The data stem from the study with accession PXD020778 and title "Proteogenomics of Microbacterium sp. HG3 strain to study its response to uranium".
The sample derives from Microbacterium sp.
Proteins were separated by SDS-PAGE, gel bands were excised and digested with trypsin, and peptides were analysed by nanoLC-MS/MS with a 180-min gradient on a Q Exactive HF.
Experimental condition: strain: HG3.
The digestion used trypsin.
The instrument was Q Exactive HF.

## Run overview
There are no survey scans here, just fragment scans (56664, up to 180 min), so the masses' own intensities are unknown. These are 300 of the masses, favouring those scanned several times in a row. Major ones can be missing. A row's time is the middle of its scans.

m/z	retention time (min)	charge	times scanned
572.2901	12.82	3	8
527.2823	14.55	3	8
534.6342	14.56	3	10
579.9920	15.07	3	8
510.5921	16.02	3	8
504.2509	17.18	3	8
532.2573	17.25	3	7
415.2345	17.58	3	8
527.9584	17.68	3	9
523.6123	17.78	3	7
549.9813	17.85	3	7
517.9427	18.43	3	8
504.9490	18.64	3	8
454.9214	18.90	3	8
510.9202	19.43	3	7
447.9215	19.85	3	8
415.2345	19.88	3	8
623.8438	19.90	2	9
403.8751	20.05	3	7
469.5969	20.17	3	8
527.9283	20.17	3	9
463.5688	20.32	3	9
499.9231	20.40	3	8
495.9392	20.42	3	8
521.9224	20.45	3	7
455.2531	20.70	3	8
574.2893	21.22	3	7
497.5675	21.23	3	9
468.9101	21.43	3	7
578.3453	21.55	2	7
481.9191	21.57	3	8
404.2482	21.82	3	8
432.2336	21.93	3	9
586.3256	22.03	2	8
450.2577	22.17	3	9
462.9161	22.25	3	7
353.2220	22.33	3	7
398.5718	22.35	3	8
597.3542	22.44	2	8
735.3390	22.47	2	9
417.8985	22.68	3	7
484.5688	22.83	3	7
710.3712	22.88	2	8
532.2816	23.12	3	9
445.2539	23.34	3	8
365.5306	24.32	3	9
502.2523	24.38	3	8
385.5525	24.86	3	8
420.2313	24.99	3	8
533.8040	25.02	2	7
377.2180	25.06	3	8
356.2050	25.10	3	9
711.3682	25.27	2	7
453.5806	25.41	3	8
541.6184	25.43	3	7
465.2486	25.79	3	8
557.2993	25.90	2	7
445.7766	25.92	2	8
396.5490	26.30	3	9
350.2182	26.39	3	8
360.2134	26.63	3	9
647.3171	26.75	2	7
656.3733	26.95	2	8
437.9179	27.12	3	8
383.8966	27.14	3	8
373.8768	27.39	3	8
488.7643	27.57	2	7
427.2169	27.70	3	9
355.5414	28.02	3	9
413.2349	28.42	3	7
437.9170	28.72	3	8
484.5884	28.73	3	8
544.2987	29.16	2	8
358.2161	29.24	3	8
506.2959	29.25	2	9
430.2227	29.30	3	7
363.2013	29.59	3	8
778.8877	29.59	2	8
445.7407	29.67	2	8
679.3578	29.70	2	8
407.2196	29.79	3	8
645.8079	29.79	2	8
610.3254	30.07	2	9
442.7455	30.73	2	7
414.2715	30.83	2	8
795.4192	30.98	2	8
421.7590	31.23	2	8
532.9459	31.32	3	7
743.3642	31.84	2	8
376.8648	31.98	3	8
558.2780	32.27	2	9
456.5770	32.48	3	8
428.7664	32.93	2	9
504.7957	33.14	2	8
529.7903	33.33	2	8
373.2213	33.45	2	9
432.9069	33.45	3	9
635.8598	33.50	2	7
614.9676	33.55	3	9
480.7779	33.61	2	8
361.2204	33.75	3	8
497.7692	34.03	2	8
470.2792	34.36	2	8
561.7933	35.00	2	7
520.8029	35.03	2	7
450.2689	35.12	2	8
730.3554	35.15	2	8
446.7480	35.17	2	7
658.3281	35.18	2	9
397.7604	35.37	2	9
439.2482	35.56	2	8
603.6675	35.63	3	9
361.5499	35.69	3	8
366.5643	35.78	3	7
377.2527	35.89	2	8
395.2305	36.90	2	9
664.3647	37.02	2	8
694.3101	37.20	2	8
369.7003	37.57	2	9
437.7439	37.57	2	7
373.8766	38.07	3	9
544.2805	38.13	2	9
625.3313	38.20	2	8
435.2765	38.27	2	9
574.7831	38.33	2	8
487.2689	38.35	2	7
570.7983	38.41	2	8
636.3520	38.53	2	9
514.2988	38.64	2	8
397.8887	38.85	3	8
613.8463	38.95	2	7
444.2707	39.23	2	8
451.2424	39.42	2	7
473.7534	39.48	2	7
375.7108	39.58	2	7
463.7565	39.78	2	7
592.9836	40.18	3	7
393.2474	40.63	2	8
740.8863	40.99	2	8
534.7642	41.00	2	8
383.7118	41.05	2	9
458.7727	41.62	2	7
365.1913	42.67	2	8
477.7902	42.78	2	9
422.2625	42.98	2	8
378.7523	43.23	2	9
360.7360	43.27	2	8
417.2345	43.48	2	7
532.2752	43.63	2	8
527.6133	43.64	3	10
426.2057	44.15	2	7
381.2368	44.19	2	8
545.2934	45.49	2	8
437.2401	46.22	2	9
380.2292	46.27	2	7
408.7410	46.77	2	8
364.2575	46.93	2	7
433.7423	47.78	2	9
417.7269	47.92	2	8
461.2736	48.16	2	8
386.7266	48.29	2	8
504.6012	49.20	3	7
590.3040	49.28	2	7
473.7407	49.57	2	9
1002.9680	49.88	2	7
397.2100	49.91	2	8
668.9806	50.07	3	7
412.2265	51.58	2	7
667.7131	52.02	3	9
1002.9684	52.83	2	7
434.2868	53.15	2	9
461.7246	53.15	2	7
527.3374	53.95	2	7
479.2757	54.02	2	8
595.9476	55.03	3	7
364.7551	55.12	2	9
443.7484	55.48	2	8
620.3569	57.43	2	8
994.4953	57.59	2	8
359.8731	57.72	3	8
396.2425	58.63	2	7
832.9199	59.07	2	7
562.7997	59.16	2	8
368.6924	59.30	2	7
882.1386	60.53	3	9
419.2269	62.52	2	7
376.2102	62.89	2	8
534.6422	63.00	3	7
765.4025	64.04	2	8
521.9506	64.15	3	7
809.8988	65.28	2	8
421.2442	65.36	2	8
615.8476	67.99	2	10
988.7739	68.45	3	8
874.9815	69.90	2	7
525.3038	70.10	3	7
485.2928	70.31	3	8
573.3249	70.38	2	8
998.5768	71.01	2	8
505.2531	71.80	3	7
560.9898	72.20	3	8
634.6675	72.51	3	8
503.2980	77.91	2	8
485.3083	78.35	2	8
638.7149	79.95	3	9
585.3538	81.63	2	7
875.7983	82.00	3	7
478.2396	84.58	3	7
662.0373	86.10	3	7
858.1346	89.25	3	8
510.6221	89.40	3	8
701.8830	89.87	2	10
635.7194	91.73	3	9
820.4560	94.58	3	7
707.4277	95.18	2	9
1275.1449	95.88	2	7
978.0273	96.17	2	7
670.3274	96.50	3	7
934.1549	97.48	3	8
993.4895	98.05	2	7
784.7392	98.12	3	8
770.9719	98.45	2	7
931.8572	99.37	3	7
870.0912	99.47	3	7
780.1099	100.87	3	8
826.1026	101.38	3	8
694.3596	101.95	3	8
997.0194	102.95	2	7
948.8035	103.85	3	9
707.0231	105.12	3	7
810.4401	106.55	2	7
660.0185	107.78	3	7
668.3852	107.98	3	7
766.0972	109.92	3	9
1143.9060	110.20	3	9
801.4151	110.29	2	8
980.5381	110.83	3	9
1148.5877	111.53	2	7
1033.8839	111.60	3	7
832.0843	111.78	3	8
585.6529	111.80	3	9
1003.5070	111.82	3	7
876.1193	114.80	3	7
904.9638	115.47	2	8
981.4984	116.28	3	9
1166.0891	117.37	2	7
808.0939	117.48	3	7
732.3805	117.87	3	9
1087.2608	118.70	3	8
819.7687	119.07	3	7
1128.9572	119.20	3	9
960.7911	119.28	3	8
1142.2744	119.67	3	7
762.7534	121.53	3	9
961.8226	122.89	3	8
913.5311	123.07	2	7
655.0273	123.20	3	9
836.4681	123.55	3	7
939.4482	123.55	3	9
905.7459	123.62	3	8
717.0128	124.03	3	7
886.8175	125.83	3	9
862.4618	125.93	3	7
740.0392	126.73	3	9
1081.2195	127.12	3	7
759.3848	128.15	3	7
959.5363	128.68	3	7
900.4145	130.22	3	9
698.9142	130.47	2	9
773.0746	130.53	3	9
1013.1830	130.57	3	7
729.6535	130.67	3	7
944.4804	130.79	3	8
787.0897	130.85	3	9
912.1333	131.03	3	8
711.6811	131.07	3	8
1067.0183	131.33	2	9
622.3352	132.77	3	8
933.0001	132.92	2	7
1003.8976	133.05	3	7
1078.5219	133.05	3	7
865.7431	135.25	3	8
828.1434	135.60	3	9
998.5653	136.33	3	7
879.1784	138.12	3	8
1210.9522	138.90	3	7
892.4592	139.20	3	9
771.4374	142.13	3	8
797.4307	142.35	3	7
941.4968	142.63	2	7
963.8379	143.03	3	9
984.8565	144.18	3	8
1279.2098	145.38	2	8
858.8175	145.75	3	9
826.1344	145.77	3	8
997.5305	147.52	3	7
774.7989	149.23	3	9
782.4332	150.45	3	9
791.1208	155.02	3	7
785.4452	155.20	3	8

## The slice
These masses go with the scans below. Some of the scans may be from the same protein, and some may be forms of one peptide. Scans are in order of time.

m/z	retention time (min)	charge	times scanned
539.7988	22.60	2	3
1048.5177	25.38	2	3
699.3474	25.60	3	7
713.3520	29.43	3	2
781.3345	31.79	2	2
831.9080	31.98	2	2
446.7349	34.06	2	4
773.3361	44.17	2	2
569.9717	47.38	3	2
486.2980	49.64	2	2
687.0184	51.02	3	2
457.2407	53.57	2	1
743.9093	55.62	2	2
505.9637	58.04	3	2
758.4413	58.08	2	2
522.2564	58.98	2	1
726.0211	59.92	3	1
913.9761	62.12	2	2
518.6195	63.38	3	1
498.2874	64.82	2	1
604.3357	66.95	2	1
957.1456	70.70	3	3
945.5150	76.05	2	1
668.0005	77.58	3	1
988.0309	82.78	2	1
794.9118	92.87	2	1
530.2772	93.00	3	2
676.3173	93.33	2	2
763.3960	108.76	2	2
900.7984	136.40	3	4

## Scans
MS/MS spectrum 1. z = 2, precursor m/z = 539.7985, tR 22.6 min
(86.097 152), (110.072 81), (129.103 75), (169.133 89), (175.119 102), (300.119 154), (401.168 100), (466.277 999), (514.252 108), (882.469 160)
Top hit: VPSDTLPPPR, 0.90
Source protein: HRDC domain-containing protein (PWF71_07785, A0AAJ5VE20, Microbacterium maritypicum)
Fragment assignments:
86.097: imm. L/I
169.133: a2
175.119: y1
300.119: internal PSD
401.168: internal PSDT
466.277: y4
514.252: internal PSDTL
882.469: y8

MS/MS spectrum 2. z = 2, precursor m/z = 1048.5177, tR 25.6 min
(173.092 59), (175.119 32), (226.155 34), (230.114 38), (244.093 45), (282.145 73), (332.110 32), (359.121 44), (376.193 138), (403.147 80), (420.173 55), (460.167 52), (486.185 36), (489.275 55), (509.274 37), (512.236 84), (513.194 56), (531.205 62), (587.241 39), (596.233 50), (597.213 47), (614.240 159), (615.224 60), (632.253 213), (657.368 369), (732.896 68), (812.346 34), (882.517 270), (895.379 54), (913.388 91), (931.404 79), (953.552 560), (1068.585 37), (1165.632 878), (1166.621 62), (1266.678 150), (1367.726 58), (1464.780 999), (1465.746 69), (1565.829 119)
Top hit: ATDDQTPTTPDAPKPALGGSR, 0.99
Fragment assignments:
173.092: b2
175.119: y1
226.155: internal PK
230.114: internal QT
244.093: internal DQ
332.110: internal TDD
359.121: internal DDQ
376.193: y4
403.147: b4
460.167: internal TDDQ
489.275: y5
509.274: internal PDAPK
512.236: internal PTTPD
513.194: b5-H2O
531.205: b5
614.240: b6-H2O
615.224: b6-NH3
632.253: b6
657.368: y7
732.896: y15(2+)
812.346: b8-H2O
882.517: y9
913.388: b9-H2O
931.404: b9
953.552: y10
1068.585: y11
1165.632: y12
1266.678: y13
1367.726: y14
1464.780: y15
1565.829: y16

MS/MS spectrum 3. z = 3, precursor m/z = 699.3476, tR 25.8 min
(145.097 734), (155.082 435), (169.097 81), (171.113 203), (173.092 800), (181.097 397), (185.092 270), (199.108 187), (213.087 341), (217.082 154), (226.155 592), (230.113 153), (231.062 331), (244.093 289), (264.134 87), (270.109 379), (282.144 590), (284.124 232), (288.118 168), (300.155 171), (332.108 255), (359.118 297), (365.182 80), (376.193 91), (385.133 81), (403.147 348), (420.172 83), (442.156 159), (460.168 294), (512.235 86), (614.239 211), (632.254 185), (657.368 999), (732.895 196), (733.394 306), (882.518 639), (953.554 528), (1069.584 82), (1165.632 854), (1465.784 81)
The same neutral mass as scan 2, at another charge and at about the same time. The peaks in common include scan 2's b4, b6, y4, y7, y9, y10, y12 and y15(2+).
Top hit: ATDDQTPTTPDAPKPALGGSR, 0.90
Fragment assignments:
145.097: a2
155.082: b2-H2O
169.097: internal AP
171.113: internal LG
173.092: b2
181.097: internal TP-H2O
185.092: internal PD-CO
199.108: internal TP
213.087: internal PD
217.082: internal TD
226.155: internal PK
230.113: internal QT
231.062: internal DD
244.093: internal DQ
270.109: b3-H2O
282.144: internal TPT-H2O
284.124: internal PDA
288.118: b3
300.155: internal TPT
332.108: internal TDD
359.118: internal DDQ
376.193: y4
385.133: b4-H2O
403.147: b4
460.168: internal TDDQ
512.235: internal PTTPD
614.239: b6-H2O
632.254: b6
657.368: y7
732.895: y15(2+)
733.394: y15(2+) 13C
882.518: y9
953.554: y10
1165.632: y12

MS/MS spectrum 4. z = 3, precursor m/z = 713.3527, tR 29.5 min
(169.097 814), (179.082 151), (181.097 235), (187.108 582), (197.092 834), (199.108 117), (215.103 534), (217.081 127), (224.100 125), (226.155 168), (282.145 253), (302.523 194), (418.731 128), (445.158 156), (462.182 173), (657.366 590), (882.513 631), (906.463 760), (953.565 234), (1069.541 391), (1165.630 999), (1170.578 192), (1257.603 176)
Against scan 3, this peptide measures about 42.02 Da heavier. Recurring here: that scan's y7, y9, y10 and y12. Shifted by that mass: that scan's b2 to 215.103, b4 to 445.158.
Top hit: (+42.01)-ATDDQTPTTPDAPKPALGGSR, 0.90
Fragment assignments:
169.097: internal AP
181.097: internal TP-H2O
187.108: a2
197.092: b2-H2O
199.108: internal TP
215.103: b2
217.081: internal TD
226.155: internal PK
445.158: b4
657.366: y7
882.513: y9
953.565: y10
1165.630: y12

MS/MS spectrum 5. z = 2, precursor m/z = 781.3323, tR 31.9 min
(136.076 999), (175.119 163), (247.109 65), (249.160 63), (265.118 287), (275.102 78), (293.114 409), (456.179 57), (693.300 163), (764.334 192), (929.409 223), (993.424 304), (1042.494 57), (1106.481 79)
Top hit: EYYINDAGAQM(+15.99)DR, 0.99
Fragment assignments:
136.076: imm. Y
175.119: y1
265.118: a2
275.102: b2-H2O
293.114: b2
456.179: b3
693.300: y6
764.334: y7
929.409: y9-CH4SO
993.424: y9
1042.494: y10-CH4SO
1106.481: y10

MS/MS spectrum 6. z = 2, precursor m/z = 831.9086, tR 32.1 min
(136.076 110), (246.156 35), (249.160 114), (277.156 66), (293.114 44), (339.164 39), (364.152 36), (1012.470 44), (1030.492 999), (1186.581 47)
Top hit: LYEAGVPGTGQSAGEAR, 0.90
Fragment assignments:
136.076: imm. Y
246.156: y2
249.160: a2
277.156: b2
293.114: internal YE
364.152: internal YEA
1012.470: y11-H2O
1030.492: y11
1186.581: y13

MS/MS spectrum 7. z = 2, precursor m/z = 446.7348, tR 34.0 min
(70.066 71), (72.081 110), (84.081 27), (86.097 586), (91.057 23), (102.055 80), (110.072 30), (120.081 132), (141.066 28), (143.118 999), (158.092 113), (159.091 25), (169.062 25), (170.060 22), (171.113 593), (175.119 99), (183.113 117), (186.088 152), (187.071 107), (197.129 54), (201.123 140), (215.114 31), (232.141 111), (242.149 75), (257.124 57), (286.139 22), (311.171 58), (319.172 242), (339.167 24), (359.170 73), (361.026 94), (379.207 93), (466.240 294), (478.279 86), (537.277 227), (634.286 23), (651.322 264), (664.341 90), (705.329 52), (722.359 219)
Top hit: GLANAFSGR, 0.99
Fragment assignments:
86.097: imm. L/I
120.081: imm. F
143.118: a2
158.092: y1-NH3
171.113: b2
175.119: y1
186.088: internal AN
215.114: y2-NH3
232.141: y2
242.149: b3
257.124: internal ANA
319.172: y3
339.167: b4-NH3
466.240: y4
537.277: y5
651.322: y6
705.329: y7-NH3
722.359: y7

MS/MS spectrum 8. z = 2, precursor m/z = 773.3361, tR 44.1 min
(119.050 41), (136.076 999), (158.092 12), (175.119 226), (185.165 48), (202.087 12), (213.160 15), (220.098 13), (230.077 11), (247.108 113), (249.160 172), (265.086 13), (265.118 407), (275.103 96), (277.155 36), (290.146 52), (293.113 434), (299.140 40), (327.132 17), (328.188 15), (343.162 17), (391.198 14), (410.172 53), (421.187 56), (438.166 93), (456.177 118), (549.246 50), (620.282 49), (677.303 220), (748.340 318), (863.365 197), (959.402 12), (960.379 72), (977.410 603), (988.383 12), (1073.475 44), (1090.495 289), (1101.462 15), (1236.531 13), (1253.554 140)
Relative to scan 5, this peptide measures about 15.99 Da lighter. Recurring here: that scan's b2, b3 and y1. Shifted by that mass: scan 5's y6 to 677.303, y7 to 748.340, y9 to 977.410, y10 to 1090.495.
Top hit: EYYINDAGAQMDR, 0.99
Fragment assignments:
136.076: imm. Y
158.092: y1-NH3
175.119: y1
230.077: internal ND
249.160: internal YI-CO
265.118: a2
275.103: b2-H2O
277.155: internal YI
290.146: y2
293.113: b2
299.140: internal YY-CO
327.132: internal YY
343.162: internal IND
391.198: internal YIN
421.187: y3
438.166: b3-H2O
456.177: b3
549.246: y4
620.282: y5
677.303: y6
748.340: y7
863.365: y8
959.402: y9-H2O
960.379: y9-NH3
977.410: y9
1073.475: y10-NH3
1090.495: y10
1236.531: y11-NH3
1253.554: y11

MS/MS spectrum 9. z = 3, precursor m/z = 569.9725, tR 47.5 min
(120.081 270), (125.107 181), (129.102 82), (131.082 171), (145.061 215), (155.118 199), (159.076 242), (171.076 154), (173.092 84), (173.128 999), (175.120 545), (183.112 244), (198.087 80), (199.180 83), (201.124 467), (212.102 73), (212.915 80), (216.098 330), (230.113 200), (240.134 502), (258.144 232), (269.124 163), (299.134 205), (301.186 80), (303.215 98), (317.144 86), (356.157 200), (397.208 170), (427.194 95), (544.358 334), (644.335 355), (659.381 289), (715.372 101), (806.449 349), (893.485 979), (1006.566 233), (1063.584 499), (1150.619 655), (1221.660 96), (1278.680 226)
Top hit: LSGATGASGLSFDQLKR, 0.99
Fragment assignments:
120.081: imm. F
131.082: internal TG-CO
145.061: internal SG
159.076: internal TG
173.092: internal AT
173.128: a2
175.120: y1
183.112: b2-H2O
198.087: internal SGA-H2O
201.124: b2
212.102: internal GAT-H2O
216.098: internal SGA
230.113: internal GAT
240.134: b3-H2O
258.144: b3
303.215: y2
317.144: internal SGAT
544.358: y4
659.381: y5
806.449: y6
893.485: y7
1006.566: y8
1063.584: y9
1150.619: y10
1221.660: y11
1278.680: y12

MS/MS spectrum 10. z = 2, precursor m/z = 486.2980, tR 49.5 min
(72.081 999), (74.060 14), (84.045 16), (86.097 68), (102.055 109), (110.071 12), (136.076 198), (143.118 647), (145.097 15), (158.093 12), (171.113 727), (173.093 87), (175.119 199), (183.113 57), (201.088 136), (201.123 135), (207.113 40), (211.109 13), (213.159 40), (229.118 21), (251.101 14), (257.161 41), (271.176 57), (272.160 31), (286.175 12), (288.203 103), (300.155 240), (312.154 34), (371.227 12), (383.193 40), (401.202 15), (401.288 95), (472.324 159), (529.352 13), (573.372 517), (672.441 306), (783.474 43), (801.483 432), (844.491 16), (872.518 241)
Top hit: VAEVTAILR, 0.99
Source protein: Probable cell division protein WhiA (whiA, A0AAJ5VDP6, Microbacterium maritypicum)
Fragment assignments:
72.081: imm. V
74.060: imm. T
84.045: imm. E-H2O
86.097: imm. L/I
102.055: imm. E
143.118: a2
145.097: internal TA-CO
158.093: y1-NH3
171.113: b2
173.093: internal TA
175.119: y1
183.113: internal VT-H2O
201.088: internal AE
201.123: internal VT
211.109: internal EV-H2O
229.118: internal EV
271.176: y2-NH3
272.160: a3
286.175: internal TAI
288.203: y2
300.155: b3
401.202: internal AEVT
401.288: y3
472.324: y4
573.372: y5
672.441: y6
783.474: y7-H2O
801.483: y7
872.518: y8

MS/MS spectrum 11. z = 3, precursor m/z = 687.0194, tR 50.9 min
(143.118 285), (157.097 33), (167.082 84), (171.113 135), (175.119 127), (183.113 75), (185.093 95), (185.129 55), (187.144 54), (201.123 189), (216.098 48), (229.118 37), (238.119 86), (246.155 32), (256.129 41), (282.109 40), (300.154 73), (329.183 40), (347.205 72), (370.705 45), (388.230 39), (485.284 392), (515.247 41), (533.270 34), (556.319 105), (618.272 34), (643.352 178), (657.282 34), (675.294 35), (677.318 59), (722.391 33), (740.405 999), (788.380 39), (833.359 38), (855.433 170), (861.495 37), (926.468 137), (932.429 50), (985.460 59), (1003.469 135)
Top hit: AVSESSQLSGALADPSAPAAAR via the M+3 peak, 0.90
Fragment assignments:
143.118: a2
157.097: internal PS-CO
167.082: internal PS-H2O
171.113: b2
175.119: y1
183.113: internal LS-H2O
185.093: internal PS
185.129: internal AL
201.123: internal LS
216.098: internal SQ
238.119: internal PSA-H2O
246.155: y2
256.129: internal PSA
300.154: internal LAD
329.183: internal SQL
370.705: y8(2+)
388.230: y4
485.284: y5
556.319: y6
643.352: y7
722.391: y8-H2O
740.405: y8
855.433: y9
926.468: y10

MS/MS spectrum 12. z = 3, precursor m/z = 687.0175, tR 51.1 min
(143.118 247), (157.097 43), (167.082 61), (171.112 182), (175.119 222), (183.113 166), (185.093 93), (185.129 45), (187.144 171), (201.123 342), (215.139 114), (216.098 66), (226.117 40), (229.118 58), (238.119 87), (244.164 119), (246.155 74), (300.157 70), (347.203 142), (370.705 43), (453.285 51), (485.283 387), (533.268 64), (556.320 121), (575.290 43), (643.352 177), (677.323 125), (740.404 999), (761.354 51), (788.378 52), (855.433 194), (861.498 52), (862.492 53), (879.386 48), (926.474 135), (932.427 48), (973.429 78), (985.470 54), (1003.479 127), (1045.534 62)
Top hit: AVSESSQLSGALADPSAPAAAR via the M+3 peak, 0.90
Fragment assignments:
143.118: a2
157.097: internal PS-CO
167.082: internal PS-H2O
171.112: b2
175.119: y1
183.113: internal LS-H2O
185.093: internal PS
185.129: internal AL
201.123: internal LS
216.098: internal SQ
246.155: y2
300.157: internal LAD
370.705: y8(2+)
485.283: y5
556.320: y6
643.352: y7
740.404: y8
855.433: y9
926.474: y10

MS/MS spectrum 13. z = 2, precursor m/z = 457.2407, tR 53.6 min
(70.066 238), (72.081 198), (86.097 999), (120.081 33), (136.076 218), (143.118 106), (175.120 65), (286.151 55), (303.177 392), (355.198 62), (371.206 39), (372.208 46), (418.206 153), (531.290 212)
Top hit: (-17.03)-QTGLLDQR, 0.99
Source protein: Probable cell division protein WhiA (whiA, A0AAJ5VDP6, Microbacterium maritypicum)
Fragment assignments:
86.097: imm. L/I
175.120: y1
286.151: y2-NH3
303.177: y2
418.206: y3
531.290: y4

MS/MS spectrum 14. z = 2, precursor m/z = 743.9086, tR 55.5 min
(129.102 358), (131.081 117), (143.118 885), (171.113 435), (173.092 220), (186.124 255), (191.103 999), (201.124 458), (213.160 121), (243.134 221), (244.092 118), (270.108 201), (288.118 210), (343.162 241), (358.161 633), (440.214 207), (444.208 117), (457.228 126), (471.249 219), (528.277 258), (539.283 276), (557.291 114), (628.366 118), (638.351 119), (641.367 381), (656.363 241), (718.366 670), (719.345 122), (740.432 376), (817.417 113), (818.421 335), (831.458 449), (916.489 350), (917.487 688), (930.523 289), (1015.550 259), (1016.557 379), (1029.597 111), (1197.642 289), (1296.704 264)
Top hit: GIGTEVVLGKNEVTA, 0.99
Fragment assignments:
143.118: a2
171.113: b2
173.092: y2-H2O
186.124: internal GK
191.103: y2
201.124: internal VT
213.160: internal VL
244.092: internal NE
270.108: internal GTE-H2O
288.118: internal GTE
343.162: internal NEV
440.214: b5-H2O
444.208: internal NEVT
539.283: b6-H2O
557.291: b6
628.366: a7
638.351: b7-H2O
656.363: b7
718.366: y7
831.458: y8
930.523: y9
1029.597: y10
1197.642: b12
1296.704: b13
Likely co-fragmented peptide: IEDIVVVTAEGGQR, charge 2, m/z 743.40; its peaks: b2 243.134, b3 358.161, y8 817.417, y9 916.489, y10 1015.550

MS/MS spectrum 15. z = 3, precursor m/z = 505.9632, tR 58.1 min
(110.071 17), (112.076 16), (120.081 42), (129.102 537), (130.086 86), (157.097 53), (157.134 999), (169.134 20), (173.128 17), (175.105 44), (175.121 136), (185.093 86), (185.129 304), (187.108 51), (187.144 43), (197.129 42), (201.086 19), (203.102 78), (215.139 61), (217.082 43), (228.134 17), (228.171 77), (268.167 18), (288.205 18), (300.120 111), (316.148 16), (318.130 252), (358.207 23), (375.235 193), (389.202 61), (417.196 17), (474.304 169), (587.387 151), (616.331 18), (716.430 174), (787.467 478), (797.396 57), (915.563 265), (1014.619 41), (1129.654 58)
Top hit: ALTTDVKAELVSIR, 0.99
Source protein: Probable cell division protein WhiA (whiA, A0AAJ5VDP6, Microbacterium maritypicum)
Fragment assignments:
157.134: a2
175.121: y1
185.093: internal TT-H2O
185.129: b2
187.108: internal VS
187.144: internal LT-CO
197.129: internal LT-H2O
201.086: internal AE
203.102: internal TT
215.139: internal LT
217.082: internal TD
228.171: internal VK
268.167: b3-H2O
288.205: y2
300.120: internal TTD-H2O
316.148: internal TDV
318.130: internal TTD
358.207: y3-NH3
375.235: y3
417.196: internal TTDV
474.304: y4
587.387: y5
716.430: y6
787.467: y7
915.563: y8
1129.654: y10

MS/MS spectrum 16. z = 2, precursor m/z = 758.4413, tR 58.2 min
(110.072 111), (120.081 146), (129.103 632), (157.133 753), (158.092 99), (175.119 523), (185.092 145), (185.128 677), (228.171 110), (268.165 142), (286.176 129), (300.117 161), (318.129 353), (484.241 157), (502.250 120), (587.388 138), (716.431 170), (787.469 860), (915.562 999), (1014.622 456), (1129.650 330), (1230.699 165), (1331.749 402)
The same neutral mass as scan 15, in a different charge state and at about the same time. The peaks in common include scan 15's b2, y1, y5, y6, y7, y8 and y10.
Top hit: ALTTDVKAELVSIR, 0.99
Source protein: Probable cell division protein WhiA (whiA, A0AAJ5VDP6, Microbacterium maritypicum)
Fragment assignments:
157.133: a2
158.092: y1-NH3
175.119: y1
185.128: b2
228.171: internal VK
268.165: b3-H2O
286.176: b3
300.117: internal TTD-H2O
318.129: internal TTD
484.241: b5-H2O
502.250: b5
587.388: y5
716.431: y6
787.469: y7
915.562: y8
1014.622: y9
1129.650: y10
1230.699: y11
1331.749: y12

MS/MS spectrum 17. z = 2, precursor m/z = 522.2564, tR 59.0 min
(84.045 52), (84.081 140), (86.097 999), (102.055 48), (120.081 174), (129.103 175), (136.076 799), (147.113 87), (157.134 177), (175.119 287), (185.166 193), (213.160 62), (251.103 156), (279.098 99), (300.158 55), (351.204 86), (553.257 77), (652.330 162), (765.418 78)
Top hit: YDIVSDFGK, 0.99
Source protein: CDP-diacylglycerol--glycerol-3-phosphate 3-phosphatidyltransferase (pgsA, A0ACD4B277, Microbacterium maritypicum)
Fragment assignments:
84.081: imm. K-NH3
86.097: imm. L/I
120.081: imm. F
129.103: y1-H2O
136.076: imm. Y
147.113: y1
185.166: internal IV-CO
213.160: internal IV
251.103: a2
279.098: b2
351.204: y3
553.257: y5
652.330: y6
765.418: y7

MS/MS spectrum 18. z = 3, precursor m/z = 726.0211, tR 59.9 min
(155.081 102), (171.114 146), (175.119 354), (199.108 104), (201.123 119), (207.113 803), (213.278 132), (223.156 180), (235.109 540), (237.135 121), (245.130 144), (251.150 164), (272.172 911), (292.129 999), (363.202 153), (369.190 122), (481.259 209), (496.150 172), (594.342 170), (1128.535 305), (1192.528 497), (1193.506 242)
Top hit: SFGVPFVHIPSGDKAAM(+15.99)EDR, 0.60
Fragment assignments:
175.119: y1
207.113: a2
223.156: internal HI-CO
235.109: b2
237.135: internal VH
245.130: internal PF
251.150: internal HI
292.129: b3
481.259: internal PFVH
594.342: internal PFVHI
1128.535: y11-CH4SO
1192.528: y11

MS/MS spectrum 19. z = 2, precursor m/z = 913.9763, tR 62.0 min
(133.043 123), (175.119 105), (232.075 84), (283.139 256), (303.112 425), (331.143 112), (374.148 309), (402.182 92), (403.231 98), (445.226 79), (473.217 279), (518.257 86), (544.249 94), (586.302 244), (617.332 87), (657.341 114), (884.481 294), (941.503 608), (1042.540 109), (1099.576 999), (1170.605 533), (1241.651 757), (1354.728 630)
Top hit: AAC(+57.02)AVLAAGTGPVAVDVER, 0.99
Source protein: HRDC domain-containing protein (PWF71_07785, A0AAJ5VE20, Microbacterium maritypicum)
Fragment assignments:
133.043: imm. C(cam)
175.119: y1
232.075: internal AC(+57.02)
303.112: b3
331.143: internal C(+57.02)AV
374.148: b4
402.182: internal AC(+57.02)AV
403.231: y3
445.226: a5
473.217: b5
518.257: y4
586.302: b6
617.332: y5
657.341: b7
884.481: y8
941.503: y9
1042.540: y10
1099.576: y11
1170.605: y12
1241.651: y13
1354.728: y14

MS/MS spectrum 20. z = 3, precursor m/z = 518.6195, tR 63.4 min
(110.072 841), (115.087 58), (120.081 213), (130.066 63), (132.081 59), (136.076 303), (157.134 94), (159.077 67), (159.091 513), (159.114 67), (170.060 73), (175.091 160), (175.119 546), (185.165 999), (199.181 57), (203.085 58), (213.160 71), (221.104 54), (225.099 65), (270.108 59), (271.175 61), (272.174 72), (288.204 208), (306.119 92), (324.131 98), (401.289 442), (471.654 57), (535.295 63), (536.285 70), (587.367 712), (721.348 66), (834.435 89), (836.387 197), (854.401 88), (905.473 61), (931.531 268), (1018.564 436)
Top hit: LVGEHSGSSIWLLR, 0.99
Fragment assignments:
110.072: imm. H
159.091: imm. W
175.119: y1
185.165: a2
213.160: b2
225.099: internal HS
271.175: y2-NH3
288.204: y2
306.119: internal GEH-H2O
324.131: internal GEH
401.289: y3
536.285: b5
587.367: y4
836.387: b9-H2O
854.401: b9
931.531: y8
1018.564: y9

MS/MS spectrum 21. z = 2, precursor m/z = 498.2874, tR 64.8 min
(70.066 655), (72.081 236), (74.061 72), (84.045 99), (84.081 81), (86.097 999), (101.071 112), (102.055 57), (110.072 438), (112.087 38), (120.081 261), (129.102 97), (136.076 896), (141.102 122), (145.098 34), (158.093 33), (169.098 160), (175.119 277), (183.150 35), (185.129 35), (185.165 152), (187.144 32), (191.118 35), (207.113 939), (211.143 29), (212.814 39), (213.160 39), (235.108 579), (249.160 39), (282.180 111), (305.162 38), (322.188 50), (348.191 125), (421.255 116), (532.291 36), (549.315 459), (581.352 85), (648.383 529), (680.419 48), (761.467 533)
Top hit: AYLVQVFR, 0.99
Source protein: HRDC domain-containing protein (PWF71_07785, A0AAJ5VE20, Microbacterium maritypicum)
Fragment assignments:
72.081: imm. V
84.045: imm. Q-NH3
86.097: imm. L/I
101.071: imm. Q
112.087: imm. R-NH3
120.081: imm. F
136.076: imm. Y
158.093: y1-NH3
175.119: y1
185.165: internal LV-CO
207.113: a2
213.160: internal LV
235.108: b2
305.162: y2-NH3
322.188: y2
348.191: b3
421.255: y3
532.291: y4-NH3
549.315: y4
648.383: y5
761.467: y6

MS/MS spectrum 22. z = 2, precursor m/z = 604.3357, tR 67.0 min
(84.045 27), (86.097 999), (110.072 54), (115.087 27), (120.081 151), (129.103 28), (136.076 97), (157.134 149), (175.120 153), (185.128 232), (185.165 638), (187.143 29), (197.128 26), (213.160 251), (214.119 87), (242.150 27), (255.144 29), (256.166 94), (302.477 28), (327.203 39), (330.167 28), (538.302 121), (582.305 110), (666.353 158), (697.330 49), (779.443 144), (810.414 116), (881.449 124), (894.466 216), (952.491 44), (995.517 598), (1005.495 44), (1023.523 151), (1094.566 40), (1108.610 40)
Top hit: VLTDLQSLYR, 0.99
Fragment assignments:
84.045: imm. Q-NH3
86.097: imm. L/I
136.076: imm. Y
175.120: y1
185.165: a2
213.160: b2
242.150: internal LQ
330.167: internal LTD
538.302: y4
666.353: y5
779.443: y6
894.466: y7
995.517: y8
1108.610: y9

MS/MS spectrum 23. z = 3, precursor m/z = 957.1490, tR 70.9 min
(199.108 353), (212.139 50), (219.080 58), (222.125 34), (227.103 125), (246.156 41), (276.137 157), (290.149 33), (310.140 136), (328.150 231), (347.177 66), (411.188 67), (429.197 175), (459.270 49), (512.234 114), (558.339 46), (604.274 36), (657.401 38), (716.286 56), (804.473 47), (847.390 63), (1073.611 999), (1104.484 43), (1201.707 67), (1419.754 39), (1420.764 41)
Top hit: TPETTGM(+15.99)IGAEQFAAM(+15.99)KPTAFVVNVAR, 0.99
Fragment assignments:
199.108: b2
219.080: internal AM(+15.99)
227.103: internal PE
246.156: y2
276.137: internal M(+15.99)K
290.149: internal FAA
310.140: b3-H2O
328.150: b3
347.177: internal AM(+15.99)K
411.188: b4-H2O
429.197: b4
459.270: y4
512.234: b5-H2O
558.339: y5
657.401: y6
716.286: b7-H2O
804.473: y7
847.390: b8
1073.611: y10
1104.484: b11
1201.707: y11
1419.754: y13
1420.764: y13 13C

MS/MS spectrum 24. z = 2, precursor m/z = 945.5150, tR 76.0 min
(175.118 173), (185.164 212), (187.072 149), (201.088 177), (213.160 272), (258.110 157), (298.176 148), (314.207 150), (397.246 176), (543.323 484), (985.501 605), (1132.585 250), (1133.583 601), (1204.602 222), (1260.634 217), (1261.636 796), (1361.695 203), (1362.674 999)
Top hit: VLTTLTGAFGQQEPTLGR via the M+1 peak, 0.90
Fragment assignments:
175.118: y1
185.164: a2
213.160: b2
258.110: internal QE
314.207: b3
397.246: b4-H2O
543.323: y5
985.501: y9
1132.585: y10
1133.583: y10 13C
1260.634: y12
1261.636: y12 13C
1361.695: y13

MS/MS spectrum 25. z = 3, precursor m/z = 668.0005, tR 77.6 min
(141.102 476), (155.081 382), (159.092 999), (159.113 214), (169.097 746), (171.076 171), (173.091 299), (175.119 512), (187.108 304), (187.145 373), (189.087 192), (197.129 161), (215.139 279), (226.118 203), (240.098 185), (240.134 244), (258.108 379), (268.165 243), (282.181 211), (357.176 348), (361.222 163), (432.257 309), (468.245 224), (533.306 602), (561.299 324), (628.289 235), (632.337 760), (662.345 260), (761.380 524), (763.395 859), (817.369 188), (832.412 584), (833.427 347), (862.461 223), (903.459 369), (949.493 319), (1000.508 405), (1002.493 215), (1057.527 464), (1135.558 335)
Top hit: ITSGDATLWGPAAEAEASVR, 0.99
Fragment assignments:
141.102: internal PA-CO
155.081: internal GP
159.092: imm. W
159.113: internal SV-CO
169.097: internal PA
173.091: internal AT
175.119: y1
187.108: internal SV
187.145: a2
197.129: b2-H2O
215.139: b2
226.118: internal GPA
240.134: internal PAA
361.222: y3
432.257: y4
561.299: y5
628.289: b7-H2O
632.337: y6
761.380: y7
832.412: y8
903.459: y9
1000.508: y10
1002.493: b10
1057.527: y11
Likely co-fragmented peptide: STSVVLPALGESVTEGTVTR, charge 3, m/z 668.36; its peaks: b2 189.087, y5 533.306, y6 662.345, y7 763.395, y8 862.461, y9 949.493, y11 1135.558

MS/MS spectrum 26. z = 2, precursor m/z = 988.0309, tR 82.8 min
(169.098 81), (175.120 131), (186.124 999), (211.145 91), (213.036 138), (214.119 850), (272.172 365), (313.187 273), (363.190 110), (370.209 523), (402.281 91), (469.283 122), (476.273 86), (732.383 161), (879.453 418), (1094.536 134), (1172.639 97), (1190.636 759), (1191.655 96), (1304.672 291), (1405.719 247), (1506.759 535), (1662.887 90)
Top hit: NVVGVTTNPTIFANAITDK, 0.99
Source protein: Transaldolase (tal, A0ACD4BAX5, Microbacterium maritypicum)
Fragment assignments:
186.124: a2
214.119: b2
313.187: b3
363.190: y3
370.209: b4
469.283: b5
476.273: y4
732.383: y7
879.453: y8
1172.639: y11-H2O
1190.636: y11
1304.672: y12
1405.719: y13
1506.759: y14
1662.887: y16

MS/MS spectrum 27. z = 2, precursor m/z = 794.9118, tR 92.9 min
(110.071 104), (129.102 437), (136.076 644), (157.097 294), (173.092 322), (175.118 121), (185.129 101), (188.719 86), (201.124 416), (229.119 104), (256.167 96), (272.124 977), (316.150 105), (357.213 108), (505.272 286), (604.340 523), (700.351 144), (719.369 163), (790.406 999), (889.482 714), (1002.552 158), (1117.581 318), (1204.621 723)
Top hit: GVDISDLVADVGTTAR, 0.99
Fragment assignments:
129.102: a2
157.097: b2
173.092: internal TA
175.118: y1
201.124: internal IS
229.119: internal DI
272.124: b3
316.150: internal DIS
505.272: y5
604.340: y6
700.351: b7
719.369: y7
790.406: y8
889.482: y9
1002.552: y10
1117.581: y11
1204.621: y12

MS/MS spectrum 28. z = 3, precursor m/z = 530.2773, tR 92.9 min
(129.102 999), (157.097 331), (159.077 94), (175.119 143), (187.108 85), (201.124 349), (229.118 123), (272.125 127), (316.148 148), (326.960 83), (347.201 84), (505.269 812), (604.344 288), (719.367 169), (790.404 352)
Same neutral mass as scan 27, in a different charge state and at about the same time. Recurring here: that scan's b2, b3, y1, y5, y6, y7 and y8.
Top hit: GVDISDLVADVGTTAR, 0.99
Fragment assignments:
129.102: a2
157.097: b2
159.077: internal GT
175.119: y1
201.124: internal IS
229.118: internal DI
272.125: b3
316.148: internal DIS
347.201: y3
505.269: y5
604.344: y6
719.367: y7
790.404: y8

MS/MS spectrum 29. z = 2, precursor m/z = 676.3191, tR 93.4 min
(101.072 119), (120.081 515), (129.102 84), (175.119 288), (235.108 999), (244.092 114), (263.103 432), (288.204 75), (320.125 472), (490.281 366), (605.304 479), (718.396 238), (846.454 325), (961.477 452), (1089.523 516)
Top hit: DFGADQLDAMLR, 0.99
Fragment assignments:
101.072: imm. Q
120.081: imm. F
175.119: y1
235.108: a2
244.092: internal DQ
263.103: b2
288.204: y2
320.125: b3
490.281: y4
605.304: y5
718.396: y6
846.454: y7
961.477: y8

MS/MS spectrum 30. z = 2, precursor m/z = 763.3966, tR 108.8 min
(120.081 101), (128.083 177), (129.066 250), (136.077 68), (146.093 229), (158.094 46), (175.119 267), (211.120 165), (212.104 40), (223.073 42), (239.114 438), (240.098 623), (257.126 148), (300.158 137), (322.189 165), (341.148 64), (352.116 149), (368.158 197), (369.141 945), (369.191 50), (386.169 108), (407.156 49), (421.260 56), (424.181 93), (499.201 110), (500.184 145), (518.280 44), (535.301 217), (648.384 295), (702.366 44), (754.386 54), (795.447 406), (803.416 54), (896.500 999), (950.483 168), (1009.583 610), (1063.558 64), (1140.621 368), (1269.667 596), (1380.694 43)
Top hit: QQEMLTFLNVFR, 0.99
Fragment assignments:
120.081: imm. F
158.094: y1-NH3
175.119: y1
239.114: b2-H2O
240.098: b2-NH3
257.126: b2
322.189: y2
368.158: b3-H2O
369.141: b3-NH3
386.169: b3
421.260: y3
499.201: b4-H2O
500.184: b4-NH3
518.280: y4-NH3
535.301: y4
648.384: y5
754.386: parent-H2O(2+)
795.447: y6
896.500: y7
1009.583: y8
1140.621: y9
1269.667: y10
1380.694: y11-NH3

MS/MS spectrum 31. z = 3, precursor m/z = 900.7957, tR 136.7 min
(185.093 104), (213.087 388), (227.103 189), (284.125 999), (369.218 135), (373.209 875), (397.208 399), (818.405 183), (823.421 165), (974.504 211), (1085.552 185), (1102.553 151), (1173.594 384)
Top hit: DPALPDTLYVTELVAQGVVNTMPEK, 0.90
Source protein: Transaldolase (tal, A0ACD4BAX5, Microbacterium maritypicum)
Fragment assignments:
185.093: a2
213.087: b2
227.103: internal PE
284.125: b3
373.209: y3
397.208: b4
818.405: y7
823.421: b8
974.504: y9
1085.552: b10
1102.553: y10
1173.594: y11

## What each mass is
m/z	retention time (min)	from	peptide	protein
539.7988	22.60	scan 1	VPSDTLPPPR	HRDC domain-containing protein (A0AAJ5VE20)
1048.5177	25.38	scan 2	ATDDQTPTTPDAPKPALGGSR	-
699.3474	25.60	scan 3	ATDDQTPTTPDAPKPALGGSR	-
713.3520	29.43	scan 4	(+42.01)-ATDDQTPTTPDAPKPALGGSR	-
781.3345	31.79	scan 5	EYYINDAGAQM(+15.99)DR	-
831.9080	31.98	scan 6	LYEAGVPGTGQSAGEAR	-
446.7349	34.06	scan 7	GLANAFSGR	-
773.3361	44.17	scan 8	EYYINDAGAQMDR	-
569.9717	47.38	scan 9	LSGATGASGLSFDQLKR	-
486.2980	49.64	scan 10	VAEVTAILR	whiA
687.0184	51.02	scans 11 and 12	AVSESSQLSGALADPSAPAAAR via the M+3 peak	-
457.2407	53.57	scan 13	(-17.03)-QTGLLDQR	whiA
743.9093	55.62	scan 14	GIGTEVVLGKNEVTA	-
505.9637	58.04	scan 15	ALTTDVKAELVSIR	whiA
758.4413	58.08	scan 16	ALTTDVKAELVSIR	whiA
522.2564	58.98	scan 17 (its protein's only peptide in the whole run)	YDIVSDFGK	pgsA (rests on one peptide)
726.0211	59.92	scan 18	SFGVPFVHIPSGDKAAM(+15.99)EDR (uncertain)	-
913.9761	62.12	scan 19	AAC(+57.02)AVLAAGTGPVAVDVER	HRDC domain-containing protein (A0AAJ5VE20)
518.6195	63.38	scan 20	LVGEHSGSSIWLLR	-
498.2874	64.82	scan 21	AYLVQVFR	HRDC domain-containing protein (A0AAJ5VE20)
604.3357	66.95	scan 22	VLTDLQSLYR	-
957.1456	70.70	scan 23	TPETTGM(+15.99)IGAEQFAAM(+15.99)KPTAFVVNVAR	-
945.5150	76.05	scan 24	VLTTLTGAFGQQEPTLGR via the M+1 peak	-
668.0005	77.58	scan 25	ITSGDATLWGPAAEAEASVR	-
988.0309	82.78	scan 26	NVVGVTTNPTIFANAITDK	tal
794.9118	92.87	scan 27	GVDISDLVADVGTTAR	-
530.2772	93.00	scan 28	GVDISDLVADVGTTAR	-
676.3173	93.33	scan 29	DFGADQLDAMLR	-
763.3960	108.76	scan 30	QQEMLTFLNVFR	-
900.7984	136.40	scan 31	DPALPDTLYVTELVAQGVVNTMPEK	tal

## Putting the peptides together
- Scans 1, 19 and 21: 3 peptides of HRDC domain-containing protein (PWF71_07785, A0AAJ5VE20, Microbacterium maritypicum). These scans cover residues 15-33, 43-50 and 293-302 of its 397 residues.
- Scans 10, 13, 15 and 16: 3 peptides of Probable cell division protein WhiA (whiA, A0AAJ5VDP6, Microbacterium maritypicum). These scans cover residues 2-15, 23-31 and 100-107 of its 325 residues.
- Scans 26 and 31: 2 peptides of Transaldolase (tal, A0ACD4BAX5, Microbacterium maritypicum). These scans cover residues 38-56 and 275-299 of its 370 residues.